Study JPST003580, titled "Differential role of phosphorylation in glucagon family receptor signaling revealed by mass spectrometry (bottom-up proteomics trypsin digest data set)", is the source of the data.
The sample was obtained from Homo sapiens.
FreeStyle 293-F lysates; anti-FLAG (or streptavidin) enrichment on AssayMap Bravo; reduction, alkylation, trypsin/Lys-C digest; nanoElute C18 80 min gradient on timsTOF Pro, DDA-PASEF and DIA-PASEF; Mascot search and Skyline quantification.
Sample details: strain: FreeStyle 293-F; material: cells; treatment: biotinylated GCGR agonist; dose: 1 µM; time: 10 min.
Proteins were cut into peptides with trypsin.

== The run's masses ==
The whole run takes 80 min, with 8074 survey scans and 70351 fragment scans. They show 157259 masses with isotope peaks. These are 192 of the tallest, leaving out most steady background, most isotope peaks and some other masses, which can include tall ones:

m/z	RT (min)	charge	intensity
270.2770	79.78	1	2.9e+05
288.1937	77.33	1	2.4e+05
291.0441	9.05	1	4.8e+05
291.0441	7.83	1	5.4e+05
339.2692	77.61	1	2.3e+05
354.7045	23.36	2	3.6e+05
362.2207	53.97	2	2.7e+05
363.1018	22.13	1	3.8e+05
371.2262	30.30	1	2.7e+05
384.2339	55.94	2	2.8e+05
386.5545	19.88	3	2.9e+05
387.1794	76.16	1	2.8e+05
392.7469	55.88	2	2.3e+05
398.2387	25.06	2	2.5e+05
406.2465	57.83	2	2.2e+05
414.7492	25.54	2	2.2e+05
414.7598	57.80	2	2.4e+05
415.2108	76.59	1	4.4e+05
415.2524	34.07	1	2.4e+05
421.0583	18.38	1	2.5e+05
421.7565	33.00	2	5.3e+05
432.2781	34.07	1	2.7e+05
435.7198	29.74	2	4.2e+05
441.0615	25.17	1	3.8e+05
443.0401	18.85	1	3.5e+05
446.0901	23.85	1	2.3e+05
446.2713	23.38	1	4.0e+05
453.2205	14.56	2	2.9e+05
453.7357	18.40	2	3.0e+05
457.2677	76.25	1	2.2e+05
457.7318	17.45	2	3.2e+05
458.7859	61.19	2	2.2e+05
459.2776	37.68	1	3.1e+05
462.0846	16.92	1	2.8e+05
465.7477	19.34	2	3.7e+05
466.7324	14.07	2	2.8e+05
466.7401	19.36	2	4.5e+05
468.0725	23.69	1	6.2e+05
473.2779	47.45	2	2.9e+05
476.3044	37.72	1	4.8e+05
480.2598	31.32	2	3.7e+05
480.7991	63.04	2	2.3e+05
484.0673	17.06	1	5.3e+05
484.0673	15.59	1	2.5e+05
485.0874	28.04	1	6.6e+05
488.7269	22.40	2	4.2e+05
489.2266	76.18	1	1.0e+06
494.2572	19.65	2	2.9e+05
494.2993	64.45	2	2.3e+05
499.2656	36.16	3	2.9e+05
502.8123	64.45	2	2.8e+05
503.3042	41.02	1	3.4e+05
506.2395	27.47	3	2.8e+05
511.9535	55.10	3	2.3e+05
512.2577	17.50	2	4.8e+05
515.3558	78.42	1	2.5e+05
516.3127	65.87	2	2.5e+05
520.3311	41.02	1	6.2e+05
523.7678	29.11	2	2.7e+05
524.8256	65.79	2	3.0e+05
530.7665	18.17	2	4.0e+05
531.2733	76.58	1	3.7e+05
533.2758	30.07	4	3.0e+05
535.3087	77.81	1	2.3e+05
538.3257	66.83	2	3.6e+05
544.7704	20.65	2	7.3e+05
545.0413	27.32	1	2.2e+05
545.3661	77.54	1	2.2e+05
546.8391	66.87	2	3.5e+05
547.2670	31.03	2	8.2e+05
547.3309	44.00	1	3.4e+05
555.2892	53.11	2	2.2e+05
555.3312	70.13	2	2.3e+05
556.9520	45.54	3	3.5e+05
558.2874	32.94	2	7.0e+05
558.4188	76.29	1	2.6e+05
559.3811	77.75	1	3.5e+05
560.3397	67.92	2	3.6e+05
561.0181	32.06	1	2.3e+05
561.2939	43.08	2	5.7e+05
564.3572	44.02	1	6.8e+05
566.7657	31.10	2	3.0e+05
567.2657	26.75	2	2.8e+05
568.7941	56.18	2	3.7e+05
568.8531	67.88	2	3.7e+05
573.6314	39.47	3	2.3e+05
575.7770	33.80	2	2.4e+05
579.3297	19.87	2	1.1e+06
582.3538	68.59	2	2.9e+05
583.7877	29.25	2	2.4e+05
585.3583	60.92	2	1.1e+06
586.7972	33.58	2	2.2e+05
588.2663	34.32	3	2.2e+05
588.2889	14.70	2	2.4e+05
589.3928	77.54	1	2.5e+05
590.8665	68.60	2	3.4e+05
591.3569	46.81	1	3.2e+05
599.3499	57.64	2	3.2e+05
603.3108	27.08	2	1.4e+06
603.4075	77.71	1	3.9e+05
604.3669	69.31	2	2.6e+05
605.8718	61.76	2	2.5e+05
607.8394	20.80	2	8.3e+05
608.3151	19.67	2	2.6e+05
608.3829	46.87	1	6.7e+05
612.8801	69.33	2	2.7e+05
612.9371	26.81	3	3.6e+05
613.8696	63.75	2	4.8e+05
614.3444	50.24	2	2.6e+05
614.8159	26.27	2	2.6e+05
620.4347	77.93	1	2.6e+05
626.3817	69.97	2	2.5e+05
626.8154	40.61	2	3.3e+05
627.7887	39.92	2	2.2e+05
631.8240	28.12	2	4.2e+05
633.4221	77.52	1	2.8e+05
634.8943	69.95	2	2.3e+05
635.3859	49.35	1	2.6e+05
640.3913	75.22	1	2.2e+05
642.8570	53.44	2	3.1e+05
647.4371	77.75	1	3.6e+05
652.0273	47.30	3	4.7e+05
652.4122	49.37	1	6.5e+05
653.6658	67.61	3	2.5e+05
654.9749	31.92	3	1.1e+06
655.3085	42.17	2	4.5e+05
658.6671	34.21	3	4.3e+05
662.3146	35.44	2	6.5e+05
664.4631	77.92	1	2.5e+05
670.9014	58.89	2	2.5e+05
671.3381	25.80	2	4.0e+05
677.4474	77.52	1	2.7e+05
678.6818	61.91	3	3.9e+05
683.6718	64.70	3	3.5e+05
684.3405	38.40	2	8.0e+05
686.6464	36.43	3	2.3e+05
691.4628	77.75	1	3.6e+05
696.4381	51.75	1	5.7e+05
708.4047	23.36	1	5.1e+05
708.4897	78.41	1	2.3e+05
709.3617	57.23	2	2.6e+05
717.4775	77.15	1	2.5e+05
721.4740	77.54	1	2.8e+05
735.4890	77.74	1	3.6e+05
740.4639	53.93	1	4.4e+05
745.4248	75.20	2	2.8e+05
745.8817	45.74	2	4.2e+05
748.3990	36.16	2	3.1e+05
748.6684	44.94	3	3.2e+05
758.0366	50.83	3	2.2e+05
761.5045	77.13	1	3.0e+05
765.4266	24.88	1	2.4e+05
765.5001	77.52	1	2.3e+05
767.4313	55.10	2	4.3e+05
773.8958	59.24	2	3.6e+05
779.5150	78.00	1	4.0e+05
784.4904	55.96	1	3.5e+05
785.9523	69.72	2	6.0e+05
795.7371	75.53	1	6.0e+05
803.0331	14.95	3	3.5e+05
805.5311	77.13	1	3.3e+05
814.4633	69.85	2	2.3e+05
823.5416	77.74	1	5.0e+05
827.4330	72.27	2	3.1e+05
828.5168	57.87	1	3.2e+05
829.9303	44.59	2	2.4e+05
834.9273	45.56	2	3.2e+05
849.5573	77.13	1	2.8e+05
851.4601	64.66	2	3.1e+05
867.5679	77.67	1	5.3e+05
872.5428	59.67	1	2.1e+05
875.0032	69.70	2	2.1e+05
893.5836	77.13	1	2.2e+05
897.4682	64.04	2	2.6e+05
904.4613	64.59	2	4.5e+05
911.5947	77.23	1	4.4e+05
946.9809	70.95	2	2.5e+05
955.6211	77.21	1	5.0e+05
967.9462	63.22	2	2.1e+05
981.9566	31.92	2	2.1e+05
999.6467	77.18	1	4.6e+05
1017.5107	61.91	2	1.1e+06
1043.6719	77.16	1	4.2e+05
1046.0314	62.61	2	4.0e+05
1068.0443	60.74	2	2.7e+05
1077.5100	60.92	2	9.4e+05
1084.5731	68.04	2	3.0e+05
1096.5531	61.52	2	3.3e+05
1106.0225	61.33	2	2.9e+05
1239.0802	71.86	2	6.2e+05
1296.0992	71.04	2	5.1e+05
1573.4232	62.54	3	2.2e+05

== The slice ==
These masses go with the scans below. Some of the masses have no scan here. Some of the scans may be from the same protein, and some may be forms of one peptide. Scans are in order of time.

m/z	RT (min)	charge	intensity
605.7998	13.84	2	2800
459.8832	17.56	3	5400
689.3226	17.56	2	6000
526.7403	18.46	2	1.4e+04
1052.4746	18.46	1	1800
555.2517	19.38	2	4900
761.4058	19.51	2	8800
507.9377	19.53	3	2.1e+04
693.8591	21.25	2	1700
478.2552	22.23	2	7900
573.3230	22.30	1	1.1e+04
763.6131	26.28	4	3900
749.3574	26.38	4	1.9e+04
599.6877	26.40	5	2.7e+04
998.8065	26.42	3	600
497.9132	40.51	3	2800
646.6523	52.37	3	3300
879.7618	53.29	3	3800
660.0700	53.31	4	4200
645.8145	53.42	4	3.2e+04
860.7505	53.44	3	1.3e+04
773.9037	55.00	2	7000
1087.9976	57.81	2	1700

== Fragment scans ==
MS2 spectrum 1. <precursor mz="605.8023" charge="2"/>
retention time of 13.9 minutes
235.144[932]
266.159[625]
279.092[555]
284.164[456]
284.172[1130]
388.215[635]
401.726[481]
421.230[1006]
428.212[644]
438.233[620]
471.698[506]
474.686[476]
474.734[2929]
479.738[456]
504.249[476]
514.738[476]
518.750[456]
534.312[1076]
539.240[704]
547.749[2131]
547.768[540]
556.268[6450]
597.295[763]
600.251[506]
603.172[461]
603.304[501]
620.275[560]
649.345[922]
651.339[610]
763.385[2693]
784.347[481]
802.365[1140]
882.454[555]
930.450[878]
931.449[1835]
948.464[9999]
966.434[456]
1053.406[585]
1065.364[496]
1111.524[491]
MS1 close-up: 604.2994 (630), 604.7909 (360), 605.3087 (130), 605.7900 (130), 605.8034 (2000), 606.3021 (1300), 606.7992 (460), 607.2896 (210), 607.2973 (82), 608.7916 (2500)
Matched peaks: 948.464 is y8 | 556.268 is y9++ | 474.734 is y8++ | 763.385 is y6 | 547.749 is y9-NH3++ | 931.449 is y8-NH3 | 284.172 is y2 | 534.312 is y4 | 421.230 is y3 | 235.144 is a2 | 649.345 is y5 | 930.450 is y8-H2O | 597.295 is prec-NH3++ | 266.159 is y2-H2O | 1111.524 is y9
Suggested sequence: VYGQNDIHHK
Match confidence: 99%
Other contenders: none in contention
Protein: Ras GTPase-activating protein-binding protein 2 (G3BP2, Q9UN86)

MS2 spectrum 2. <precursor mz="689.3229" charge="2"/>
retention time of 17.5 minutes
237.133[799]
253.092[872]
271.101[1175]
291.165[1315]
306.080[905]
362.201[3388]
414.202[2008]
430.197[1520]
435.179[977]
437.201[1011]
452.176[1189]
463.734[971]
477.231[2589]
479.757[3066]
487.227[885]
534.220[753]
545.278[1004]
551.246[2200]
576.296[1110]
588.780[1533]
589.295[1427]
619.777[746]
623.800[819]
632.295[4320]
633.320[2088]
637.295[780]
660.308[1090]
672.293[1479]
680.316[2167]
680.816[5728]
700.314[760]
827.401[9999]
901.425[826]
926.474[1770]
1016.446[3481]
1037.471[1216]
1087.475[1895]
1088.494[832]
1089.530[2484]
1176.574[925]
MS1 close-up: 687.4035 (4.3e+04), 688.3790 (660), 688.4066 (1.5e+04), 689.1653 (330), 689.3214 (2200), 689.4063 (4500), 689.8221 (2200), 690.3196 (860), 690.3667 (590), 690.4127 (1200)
Matched peaks: 827.401 is y9 | 680.816 is prec-NH3++ | 632.295 is y13++ | 1016.446 is b10 | 362.201 is y4 | 477.231 is y5 | 1089.530 is y11 | 551.246 is b5 | 680.316 is prec-H2O++ | 633.320 is y7 | 414.202 is y9++ | 1087.475 is b11 | 926.474 is y10 | 588.780 is y12++ | 291.165 is y3 | 452.176 is b4 | 271.101 is b3-H2O | 576.296 is y6 | 437.201 is int SSYV | 545.278 is y11++ | 463.734 is y10++ | 1176.574 is y12 | 487.227 is int SYVH | 901.425 is b9 | 623.800 is y13-NH3++ | 237.133 is int VH | 534.220 is b5-NH3
Suggested sequence: NSSYVHGGVDASGK
Match confidence: 99%
Other contenders: none in contention
Protein: Ras GTPase-activating protein-binding protein 2 (G3BP2, Q9UN86)

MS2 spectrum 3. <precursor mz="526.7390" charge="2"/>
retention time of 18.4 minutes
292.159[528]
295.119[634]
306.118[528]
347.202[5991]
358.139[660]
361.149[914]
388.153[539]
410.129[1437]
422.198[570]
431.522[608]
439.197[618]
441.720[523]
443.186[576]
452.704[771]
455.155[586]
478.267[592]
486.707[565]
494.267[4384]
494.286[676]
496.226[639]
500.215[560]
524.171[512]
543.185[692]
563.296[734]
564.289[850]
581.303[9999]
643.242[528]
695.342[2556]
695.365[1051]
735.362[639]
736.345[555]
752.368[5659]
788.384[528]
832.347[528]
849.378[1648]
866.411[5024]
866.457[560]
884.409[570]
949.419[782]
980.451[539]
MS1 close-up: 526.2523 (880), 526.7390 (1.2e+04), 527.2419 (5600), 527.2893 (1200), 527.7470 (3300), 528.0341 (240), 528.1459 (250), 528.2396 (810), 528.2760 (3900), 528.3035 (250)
Matched peaks: 581.303 is y5 | 347.202 is y3 | 752.368 is y7 | 866.411 is y8 | 494.267 is y4 | 695.342 is y6 | 849.378 is y8-NH3 | 563.296 is y5-H2O | 358.139 is b4 | 455.155 is b5-NH3
Suggested sequence: DANGNSFATR
Match confidence: 99%
Other contenders: none in contention
Protein: Small ribosomal subunit protein eS4, X isoform (RPS4X, P62701) (or a close relative)

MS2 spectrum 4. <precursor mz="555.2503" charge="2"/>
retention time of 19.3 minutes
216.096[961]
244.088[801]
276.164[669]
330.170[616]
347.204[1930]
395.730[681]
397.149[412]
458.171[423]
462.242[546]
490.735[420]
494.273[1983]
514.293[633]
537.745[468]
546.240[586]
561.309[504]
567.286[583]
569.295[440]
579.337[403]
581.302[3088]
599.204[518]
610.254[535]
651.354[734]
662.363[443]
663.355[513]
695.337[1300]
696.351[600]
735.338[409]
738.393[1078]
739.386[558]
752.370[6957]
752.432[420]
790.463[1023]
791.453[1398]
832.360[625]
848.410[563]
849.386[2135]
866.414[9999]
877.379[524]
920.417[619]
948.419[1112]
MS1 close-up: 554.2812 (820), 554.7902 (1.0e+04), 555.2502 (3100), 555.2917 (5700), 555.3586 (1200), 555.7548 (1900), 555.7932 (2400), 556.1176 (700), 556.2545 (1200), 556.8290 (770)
Compared with scan 3, the neutral mass is about 57.02 Da heavier. Recurring here: that scan's y3, y4, y5, y6, y7 and y8.
Matched peaks: 866.414 is y8 | 752.370 is y7 | 581.302 is y5 | 849.386 is y8-NH3 | 494.273 is y4 | 347.204 is y3 | 695.337 is y6 | 216.096 is a2 | 244.088 is b2 | 276.164 is y2 | 920.417 is y9-NH3 | 546.240 is prec-H2O++ | 848.410 is y8-H2O | 599.204 is b6-NH3 | 397.149 is b4-H2O | 735.338 is y7-NH3
Suggested sequence: (cam)-DANGNSFATR
Match confidence: 70%
Other contenders: none of these, probability 30%
Protein: Small ribosomal subunit protein eS4, X isoform (RPS4X, P62701) (or a close relative), if the peptide is right

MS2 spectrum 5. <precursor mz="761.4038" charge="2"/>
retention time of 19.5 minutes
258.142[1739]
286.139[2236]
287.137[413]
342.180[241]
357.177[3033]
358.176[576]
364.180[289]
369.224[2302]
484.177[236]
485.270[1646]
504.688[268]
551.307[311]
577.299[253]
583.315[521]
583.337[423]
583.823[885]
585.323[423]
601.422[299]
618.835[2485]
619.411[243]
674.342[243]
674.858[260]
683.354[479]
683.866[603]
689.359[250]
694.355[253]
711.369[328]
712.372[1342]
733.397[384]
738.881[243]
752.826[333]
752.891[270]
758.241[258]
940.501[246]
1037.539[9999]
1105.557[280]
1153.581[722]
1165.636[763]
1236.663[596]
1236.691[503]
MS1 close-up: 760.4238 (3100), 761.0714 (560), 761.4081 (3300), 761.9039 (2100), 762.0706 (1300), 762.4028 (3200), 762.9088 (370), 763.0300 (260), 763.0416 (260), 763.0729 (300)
Matched peaks: 1037.539 is y9 | 357.177 is b3 | 618.835 is y11++ | 369.224 is y3 | 286.139 is b2 | 258.142 is a2 | 485.270 is b4 | 712.372 is y6 | 1165.636 is y10 | 1153.581 is b10 | 1236.663 is y11 | 583.315 is y10++ | 683.354 is y12++ | 711.369 is b6 | 752.891 is prec-NH3++ | 674.858 is y12-NH3++ | 577.299 is b10++ | 694.355 is y6-H2O | 940.501 is y8 | 674.342 is b12++
Suggested sequence: (cam)-VEAKPEVQSQPPR
Match confidence: 85%
Other contenders: none of these, probability 15%
Protein: Ras GTPase-activating protein-binding protein 2 (G3BP2, Q9UN86)

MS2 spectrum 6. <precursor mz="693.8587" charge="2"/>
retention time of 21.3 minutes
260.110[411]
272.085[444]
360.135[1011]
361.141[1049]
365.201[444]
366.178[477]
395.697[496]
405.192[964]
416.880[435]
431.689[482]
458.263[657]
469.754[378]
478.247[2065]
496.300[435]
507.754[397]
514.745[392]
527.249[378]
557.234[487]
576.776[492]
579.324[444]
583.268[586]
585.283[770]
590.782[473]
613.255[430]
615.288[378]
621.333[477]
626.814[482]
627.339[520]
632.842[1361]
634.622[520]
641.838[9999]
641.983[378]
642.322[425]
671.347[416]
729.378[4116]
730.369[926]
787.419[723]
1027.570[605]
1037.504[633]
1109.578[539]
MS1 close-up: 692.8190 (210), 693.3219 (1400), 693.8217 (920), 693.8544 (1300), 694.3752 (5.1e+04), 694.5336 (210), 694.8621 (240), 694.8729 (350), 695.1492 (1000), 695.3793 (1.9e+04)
Matched peaks: none
Suggested sequence: unassigned

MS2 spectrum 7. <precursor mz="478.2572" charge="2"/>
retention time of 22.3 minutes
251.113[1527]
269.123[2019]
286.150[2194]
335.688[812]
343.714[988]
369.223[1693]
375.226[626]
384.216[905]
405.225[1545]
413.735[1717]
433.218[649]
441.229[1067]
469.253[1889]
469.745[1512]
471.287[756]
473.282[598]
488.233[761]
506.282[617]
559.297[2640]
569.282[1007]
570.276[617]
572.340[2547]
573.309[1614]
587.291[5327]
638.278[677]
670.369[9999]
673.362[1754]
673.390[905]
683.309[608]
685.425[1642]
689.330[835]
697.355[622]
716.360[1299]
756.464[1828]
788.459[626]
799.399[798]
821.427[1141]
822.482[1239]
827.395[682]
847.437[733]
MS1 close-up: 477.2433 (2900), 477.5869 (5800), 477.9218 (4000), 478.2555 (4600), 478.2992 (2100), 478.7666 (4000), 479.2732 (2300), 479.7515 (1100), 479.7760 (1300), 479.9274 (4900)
Matched peaks: 670.369 is y6 | 587.291 is b5 | 559.297 is a5 | 286.150 is b2 | 269.123 is b2-NH3 | 469.253 is prec-H2O++ | 413.735 is y7++ | 369.223 is y3 | 573.309 is y5 | 405.225 is y7-NH3++ | 469.745 is prec-NH3++ | 569.282 is b5-H2O | 335.688 is y6++
Suggested sequence: ERPGFPPR
Match confidence: 99%
Other contenders: none in contention
Protein: Ras GTPase-activating protein-binding protein 2 (G3BP2, Q9UN86)

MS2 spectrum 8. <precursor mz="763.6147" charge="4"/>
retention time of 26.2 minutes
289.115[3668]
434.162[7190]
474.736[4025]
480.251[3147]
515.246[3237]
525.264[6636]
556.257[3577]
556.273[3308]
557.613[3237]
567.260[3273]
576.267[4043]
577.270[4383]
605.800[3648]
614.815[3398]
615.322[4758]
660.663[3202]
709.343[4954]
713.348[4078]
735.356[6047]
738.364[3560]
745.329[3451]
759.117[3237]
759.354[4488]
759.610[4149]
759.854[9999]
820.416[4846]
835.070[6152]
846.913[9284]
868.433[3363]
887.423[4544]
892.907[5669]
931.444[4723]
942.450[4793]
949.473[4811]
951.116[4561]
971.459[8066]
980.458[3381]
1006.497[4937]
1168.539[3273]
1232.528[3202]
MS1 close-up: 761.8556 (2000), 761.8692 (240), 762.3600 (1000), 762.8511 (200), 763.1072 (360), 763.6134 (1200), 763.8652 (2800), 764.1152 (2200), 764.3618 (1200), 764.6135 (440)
Matched peaks: 759.854 is prec-NH3++++ 2nd isotope | 846.913 is y14++ | 434.162 is b4-H2O | 525.264 is int PQEAV | 892.907 is b18++ | 820.416 is y6 | 942.450 is b19++ | 931.444 is y7-NH3 | 759.354 is prec-NH3++++ | 759.610 is prec-NH3++++ isotope | 713.348 is y26++++ | 576.267 is y9-NH3++ | 474.736 is y7++ | 289.115 is b3 | 745.329 is b7 | 1168.539 is y9 | 759.117 is prec-H2O++++
Suggested sequence: NSSYVHGGVDASGKPQEAVYGQNDIH(cam)HK
Match confidence: 20%
Other contenders: NSSYVHGGVDASGKPQEAVYGQNDIHH(cam)K, probability 15%; none of these, probability 65%
Localization is not certain.
Protein: Ras GTPase-activating protein-binding protein 2 (G3BP2, Q9UN86), if the peptide is right

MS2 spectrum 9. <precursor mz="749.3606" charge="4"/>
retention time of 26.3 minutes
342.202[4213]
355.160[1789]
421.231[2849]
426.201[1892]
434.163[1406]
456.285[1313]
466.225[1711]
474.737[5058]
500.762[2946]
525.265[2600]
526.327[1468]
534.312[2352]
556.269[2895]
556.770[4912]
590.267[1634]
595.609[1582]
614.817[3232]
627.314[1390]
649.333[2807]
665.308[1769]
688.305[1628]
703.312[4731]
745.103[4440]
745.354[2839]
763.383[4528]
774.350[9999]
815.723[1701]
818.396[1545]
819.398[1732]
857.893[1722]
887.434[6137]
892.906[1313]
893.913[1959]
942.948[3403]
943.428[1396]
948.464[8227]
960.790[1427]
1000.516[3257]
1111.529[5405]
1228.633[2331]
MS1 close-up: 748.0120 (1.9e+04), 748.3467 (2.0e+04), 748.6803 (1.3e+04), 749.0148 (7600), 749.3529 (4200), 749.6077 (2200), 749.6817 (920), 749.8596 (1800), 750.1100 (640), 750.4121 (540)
Compared with scan 1, this peptide measures about 1783.82 Da heavier. The peaks in common include that scan's y3, y4, y5, y6, y8, y8++, y9 and y9++.
Matched peaks: 948.464 is y8 | 1111.529 is y9 | 474.737 is y8++ | 763.383 is y6 | 745.103 is prec-NH3++++ | 556.269 is y9++ | 421.231 is y3 | 745.354 is prec-NH3++++ isotope | 649.333 is y5 | 525.265 is int PQEAV | 534.312 is y4 | 426.201 is int PQEA | 355.160 is int PQE | 466.225 is y8-NH3++ | 688.305 is b6 | 595.609 is b18+++ | 818.396 is y14++ | 960.790 is y27+++ | 434.163 is b4-H2O | 892.906 is b18++
Suggested sequence: NSSYVHGGVDASGKPQEAVYGQNDIHHK
Match confidence: 90%
Other contenders: none in contention
Protein: Ras GTPase-activating protein-binding protein 2 (G3BP2, Q9UN86)

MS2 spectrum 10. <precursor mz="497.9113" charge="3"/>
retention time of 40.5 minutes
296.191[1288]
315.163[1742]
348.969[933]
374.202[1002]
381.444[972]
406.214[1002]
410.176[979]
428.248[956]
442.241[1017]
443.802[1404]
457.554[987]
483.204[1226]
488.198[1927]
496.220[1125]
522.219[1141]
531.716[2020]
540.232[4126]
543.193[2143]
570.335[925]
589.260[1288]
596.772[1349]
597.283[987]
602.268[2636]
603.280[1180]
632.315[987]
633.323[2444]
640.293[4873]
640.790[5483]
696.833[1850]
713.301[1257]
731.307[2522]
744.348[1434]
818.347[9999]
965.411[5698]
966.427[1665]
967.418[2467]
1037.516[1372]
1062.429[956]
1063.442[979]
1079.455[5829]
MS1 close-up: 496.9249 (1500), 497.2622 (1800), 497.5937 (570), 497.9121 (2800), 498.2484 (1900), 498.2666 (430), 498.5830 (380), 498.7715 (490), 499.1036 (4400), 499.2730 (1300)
Matched peaks: 818.347 is y6 | 1079.455 is y8 | 965.411 is y7 | 640.790 is y10++ isotope | 640.293 is y10++ | 540.232 is y8++ | 602.268 is y4 | 731.307 is y5 | 531.716 is y8-NH3++ | 696.833 is y11++ | 596.772 is y9++ | 713.301 is y5-H2O | 483.204 is y7++ | 442.241 is y3 | 428.248 is int LSLN | 1062.429 is y8-NH3
Suggested sequence: VLSLNFSEC(cam)H(cam)TK
Match confidence: 70%
Other contenders: none of these, probability 30%
Protein: Ras GTPase-activating protein-binding protein 2 (G3BP2, Q9UN86), if the peptide is right

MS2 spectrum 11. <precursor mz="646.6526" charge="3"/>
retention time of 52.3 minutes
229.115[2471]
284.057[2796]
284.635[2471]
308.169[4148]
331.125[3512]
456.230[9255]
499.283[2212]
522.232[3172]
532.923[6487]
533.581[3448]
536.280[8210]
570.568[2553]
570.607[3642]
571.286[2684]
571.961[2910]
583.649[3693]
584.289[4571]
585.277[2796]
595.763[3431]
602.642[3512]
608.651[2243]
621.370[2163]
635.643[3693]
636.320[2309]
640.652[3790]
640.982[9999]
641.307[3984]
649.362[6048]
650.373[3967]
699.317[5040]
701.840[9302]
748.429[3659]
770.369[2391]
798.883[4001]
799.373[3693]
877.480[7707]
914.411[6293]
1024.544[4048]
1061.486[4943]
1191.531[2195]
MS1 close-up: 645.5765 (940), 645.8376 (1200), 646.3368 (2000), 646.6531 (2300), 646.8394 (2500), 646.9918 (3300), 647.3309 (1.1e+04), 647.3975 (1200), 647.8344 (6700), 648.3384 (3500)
Matched peaks: 640.982 is prec-NH3+++ | 701.840 is y12++ | 456.230 is y4 | 536.280 is b5 | 877.480 is b8 | 532.923 is y14+++ | 914.411 is y8 | 649.362 is b6 | 699.317 is y6 | 1061.486 is y9 | 584.289 is y5 | 1024.544 is b9 | 798.883 is y14++ | 640.652 is prec-H2O+++ | 748.429 is b7 | 331.125 is int SQD | 595.763 is y10++ | 522.232 is y9-H2O++ | 229.115 is b2 | 770.369 is y13++ | 621.370 is a6
Suggested sequence: DLIGHIVEFSQDQHGSR
Match confidence: 99%
Other contenders: none in contention
Protein: Pumilio homolog 2 (PUM2, Q8TB72)

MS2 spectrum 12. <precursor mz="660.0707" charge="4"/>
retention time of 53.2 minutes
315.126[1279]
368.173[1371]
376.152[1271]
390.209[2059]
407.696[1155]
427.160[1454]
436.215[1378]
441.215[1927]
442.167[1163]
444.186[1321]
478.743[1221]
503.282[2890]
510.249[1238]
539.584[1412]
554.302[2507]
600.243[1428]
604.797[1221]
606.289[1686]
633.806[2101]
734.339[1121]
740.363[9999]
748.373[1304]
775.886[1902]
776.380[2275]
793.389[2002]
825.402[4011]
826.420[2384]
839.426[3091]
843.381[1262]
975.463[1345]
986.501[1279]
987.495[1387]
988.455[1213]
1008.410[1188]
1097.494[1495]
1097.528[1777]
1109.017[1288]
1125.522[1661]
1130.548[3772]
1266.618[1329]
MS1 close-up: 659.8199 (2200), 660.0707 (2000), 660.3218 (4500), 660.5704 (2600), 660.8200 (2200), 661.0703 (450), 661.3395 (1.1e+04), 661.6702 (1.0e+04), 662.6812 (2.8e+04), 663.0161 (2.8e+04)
Matched peaks: 825.402 is y14++ | 503.282 is y4 | 776.380 is y13++ isotope | 633.806 is y10++ | 775.886 is y13++ | 600.243 is b5 | 975.463 is y8 | 1266.618 is y10 | 376.152 is b3 | 988.455 is b8
Suggested sequence: YPDSHQLFVGNLPH(cam)DIDENELK
Match confidence: 35%
Other contenders: none of these, probability 65%
Protein: Ras GTPase-activating protein-binding protein 2 (G3BP2, Q9UN86), if the peptide is right

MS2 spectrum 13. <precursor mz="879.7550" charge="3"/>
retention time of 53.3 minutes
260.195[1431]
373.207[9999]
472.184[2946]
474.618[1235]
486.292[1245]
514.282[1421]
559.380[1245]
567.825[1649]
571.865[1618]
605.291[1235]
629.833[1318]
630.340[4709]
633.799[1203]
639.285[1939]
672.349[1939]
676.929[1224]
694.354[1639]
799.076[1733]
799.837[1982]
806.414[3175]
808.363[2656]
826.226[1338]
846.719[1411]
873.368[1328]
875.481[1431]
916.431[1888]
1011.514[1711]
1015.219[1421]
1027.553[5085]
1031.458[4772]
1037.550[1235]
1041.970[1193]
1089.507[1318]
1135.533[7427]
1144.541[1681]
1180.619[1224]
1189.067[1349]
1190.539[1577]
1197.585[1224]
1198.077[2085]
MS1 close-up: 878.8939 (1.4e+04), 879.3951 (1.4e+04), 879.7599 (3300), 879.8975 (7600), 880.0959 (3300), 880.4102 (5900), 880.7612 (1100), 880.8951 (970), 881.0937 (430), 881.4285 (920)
Matched peaks: 1144.541 is b9 | 260.195 is y2 | 1189.067 is y20++ | 605.291 is y10++
Suggested sequence: YPDSH(cam)QLFVGNLPHDIDENELK
Match confidence: 15%
Other contenders: (cam)-YPDSHQLFVGNLPHDIDENELK, probability 5%; YPDSHQLFVGNLPH(cam)DIDENELK, probability 5%; none of these, probability 75%
Localization is not certain.
Protein: Ras GTPase-activating protein-binding protein 2 (G3BP2, Q9UN86), if the peptide is right

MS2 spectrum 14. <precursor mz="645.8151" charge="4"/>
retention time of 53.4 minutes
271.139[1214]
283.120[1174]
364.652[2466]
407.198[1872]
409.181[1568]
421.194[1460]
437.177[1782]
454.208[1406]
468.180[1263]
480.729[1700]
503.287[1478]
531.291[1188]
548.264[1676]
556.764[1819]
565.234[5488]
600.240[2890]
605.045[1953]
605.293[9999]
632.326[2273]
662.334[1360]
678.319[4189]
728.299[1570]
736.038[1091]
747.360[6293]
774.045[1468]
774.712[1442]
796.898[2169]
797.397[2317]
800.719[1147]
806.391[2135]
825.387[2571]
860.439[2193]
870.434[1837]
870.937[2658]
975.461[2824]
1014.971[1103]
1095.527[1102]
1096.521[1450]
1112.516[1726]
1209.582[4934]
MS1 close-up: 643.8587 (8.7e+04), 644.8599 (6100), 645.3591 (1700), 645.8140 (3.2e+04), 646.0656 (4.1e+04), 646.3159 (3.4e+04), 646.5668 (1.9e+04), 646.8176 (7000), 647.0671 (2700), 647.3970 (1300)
Matched peaks: 605.293 is y10++ | 747.360 is y6 | 565.234 is int PDSHQ | 1209.582 is y10 | 678.319 is int PDSHQL | 600.240 is b5 | 975.461 is y8 | 870.937 is y15++ isotope | 364.652 is b6++ | 797.397 is y14++ isotope | 632.326 is y5 | 860.439 is y7 | 796.898 is y14++ | 806.391 is y21+++ | 605.045 is y21++++ | 870.434 is y15++ | 556.764 is y9++ | 437.177 is int PDSH | 1112.516 is y9 | 728.299 is b6 | 503.287 is y4 | 774.045 is y20+++ | 421.194 is b7++ | 1096.521 is b19++ | 271.139 is int VGN
Suggested sequence: YPDSHQLFVGNLPHDIDENELK
Match confidence: 99%
Other contenders: none in contention
Protein: Ras GTPase-activating protein-binding protein 2 (G3BP2, Q9UN86)

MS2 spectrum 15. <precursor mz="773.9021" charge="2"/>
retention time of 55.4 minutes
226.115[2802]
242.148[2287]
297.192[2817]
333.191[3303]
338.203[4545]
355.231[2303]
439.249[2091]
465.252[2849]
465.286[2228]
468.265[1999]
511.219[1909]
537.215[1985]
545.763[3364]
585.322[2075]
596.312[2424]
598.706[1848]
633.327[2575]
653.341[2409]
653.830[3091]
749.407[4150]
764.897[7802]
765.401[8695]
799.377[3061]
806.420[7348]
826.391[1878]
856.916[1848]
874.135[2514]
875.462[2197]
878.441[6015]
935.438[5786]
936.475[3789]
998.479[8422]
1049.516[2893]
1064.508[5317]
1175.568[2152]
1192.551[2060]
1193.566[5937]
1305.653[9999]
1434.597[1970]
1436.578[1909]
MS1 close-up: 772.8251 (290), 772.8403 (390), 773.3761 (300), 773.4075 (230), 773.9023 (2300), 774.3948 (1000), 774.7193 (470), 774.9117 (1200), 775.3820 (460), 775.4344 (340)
Matched peaks: 1305.653 is y11 | 765.401 is prec-H2O++ isotope | 764.897 is prec-H2O++ | 806.420 is y7 | 878.441 is b8-NH3 | 1064.508 is y9 | 338.203 is b3-NH3 | 749.407 is y6 | 333.191 is y2 | 1049.516 is b10-H2O | 355.231 is b3 | 242.148 is b2 | 465.286 is b4-H2O | 1192.551 is y10
Suggested sequence: QILQEEGPTAFWK
Match confidence: 99%
Other contenders: none in contention
Protein: Mitochondrial thiamine pyrophosphate carrier (SLC25A19, Q9HC21)

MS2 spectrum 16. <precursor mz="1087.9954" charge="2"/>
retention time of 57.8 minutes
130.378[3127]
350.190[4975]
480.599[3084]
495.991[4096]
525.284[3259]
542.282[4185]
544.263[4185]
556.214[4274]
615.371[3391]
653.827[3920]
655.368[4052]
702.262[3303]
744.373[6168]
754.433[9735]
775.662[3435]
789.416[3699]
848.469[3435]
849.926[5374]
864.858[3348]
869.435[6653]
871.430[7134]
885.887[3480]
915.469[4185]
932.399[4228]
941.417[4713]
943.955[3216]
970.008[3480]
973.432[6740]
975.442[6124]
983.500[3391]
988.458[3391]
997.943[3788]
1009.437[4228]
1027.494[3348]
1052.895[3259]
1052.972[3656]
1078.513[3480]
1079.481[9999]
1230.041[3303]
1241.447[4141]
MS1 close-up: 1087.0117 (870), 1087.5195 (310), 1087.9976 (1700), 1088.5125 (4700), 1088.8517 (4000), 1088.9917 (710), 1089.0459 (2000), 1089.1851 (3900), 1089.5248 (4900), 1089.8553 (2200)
Matched peaks: 1079.481 is prec-NH3++ | 754.433 is b7 | 973.432 is y9 | 744.373 is y7 | 932.399 is b17-NH3++ | 655.368 is b6 | 988.458 is b18-H2O++
Suggested sequence: ALLIDEVC(cam)C(cam)QNDGPHSALY
Match confidence: 60%
Other contenders: none of these, probability 40%
Protein: Pumilio homolog 2 (PUM2, Q8TB72), if the peptide is right

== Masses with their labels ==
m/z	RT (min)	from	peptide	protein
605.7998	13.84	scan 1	VYGQNDIHHK	G3BP2
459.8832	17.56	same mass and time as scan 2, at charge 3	NSSYVHGGVDASGK	G3BP2
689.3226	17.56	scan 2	NSSYVHGGVDASGK	G3BP2
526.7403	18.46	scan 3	DANGNSFATR	RPS4X (or a close relative)
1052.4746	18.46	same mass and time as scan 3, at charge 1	DANGNSFATR	RPS4X (or a close relative)
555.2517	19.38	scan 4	(cam)-DANGNSFATR (uncertain)	RPS4X (or a close relative), if the peptide is right
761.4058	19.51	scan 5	(cam)-VEAKPEVQSQPPR	G3BP2
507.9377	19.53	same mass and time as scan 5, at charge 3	(cam)-VEAKPEVQSQPPR	G3BP2
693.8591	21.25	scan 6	no label	-
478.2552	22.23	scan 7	ERPGFPPR	G3BP2
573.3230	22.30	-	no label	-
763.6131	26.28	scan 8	NSSYVHGGVDASGKPQEAVYGQNDIH(cam)HK (only a guess)	G3BP2, if the peptide is right
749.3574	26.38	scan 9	NSSYVHGGVDASGKPQEAVYGQNDIHHK	G3BP2
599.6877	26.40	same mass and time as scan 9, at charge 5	NSSYVHGGVDASGKPQEAVYGQNDIHHK	G3BP2
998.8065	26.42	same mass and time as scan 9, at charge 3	NSSYVHGGVDASGKPQEAVYGQNDIHHK	G3BP2
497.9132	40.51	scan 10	VLSLNFSEC(cam)H(cam)TK (uncertain)	G3BP2, if the peptide is right
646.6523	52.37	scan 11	DLIGHIVEFSQDQHGSR	PUM2
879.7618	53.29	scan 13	YPDSH(cam)QLFVGNLPHDIDENELK (only a guess)	G3BP2, if the peptide is right
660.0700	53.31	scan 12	YPDSHQLFVGNLPH(cam)DIDENELK (only a guess)	G3BP2, if the peptide is right
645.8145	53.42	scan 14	YPDSHQLFVGNLPHDIDENELK	G3BP2
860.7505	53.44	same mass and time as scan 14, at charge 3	YPDSHQLFVGNLPHDIDENELK	G3BP2
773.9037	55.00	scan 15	QILQEEGPTAFWK	SLC25A19
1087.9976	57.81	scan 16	ALLIDEVC(cam)C(cam)QNDGPHSALY (uncertain)	PUM2, if the peptide is right

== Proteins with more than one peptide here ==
- Scans 1, 2, 5, 7, 9 and 14: 6 peptides of Ras GTPase-activating protein-binding protein 2 (G3BP2, Q9UN86). These scans cover residues 37-64, 278-290, 298-305 and 327-348 of its 482 residues. Scans 8, 10, 12 and 13 may belong here too.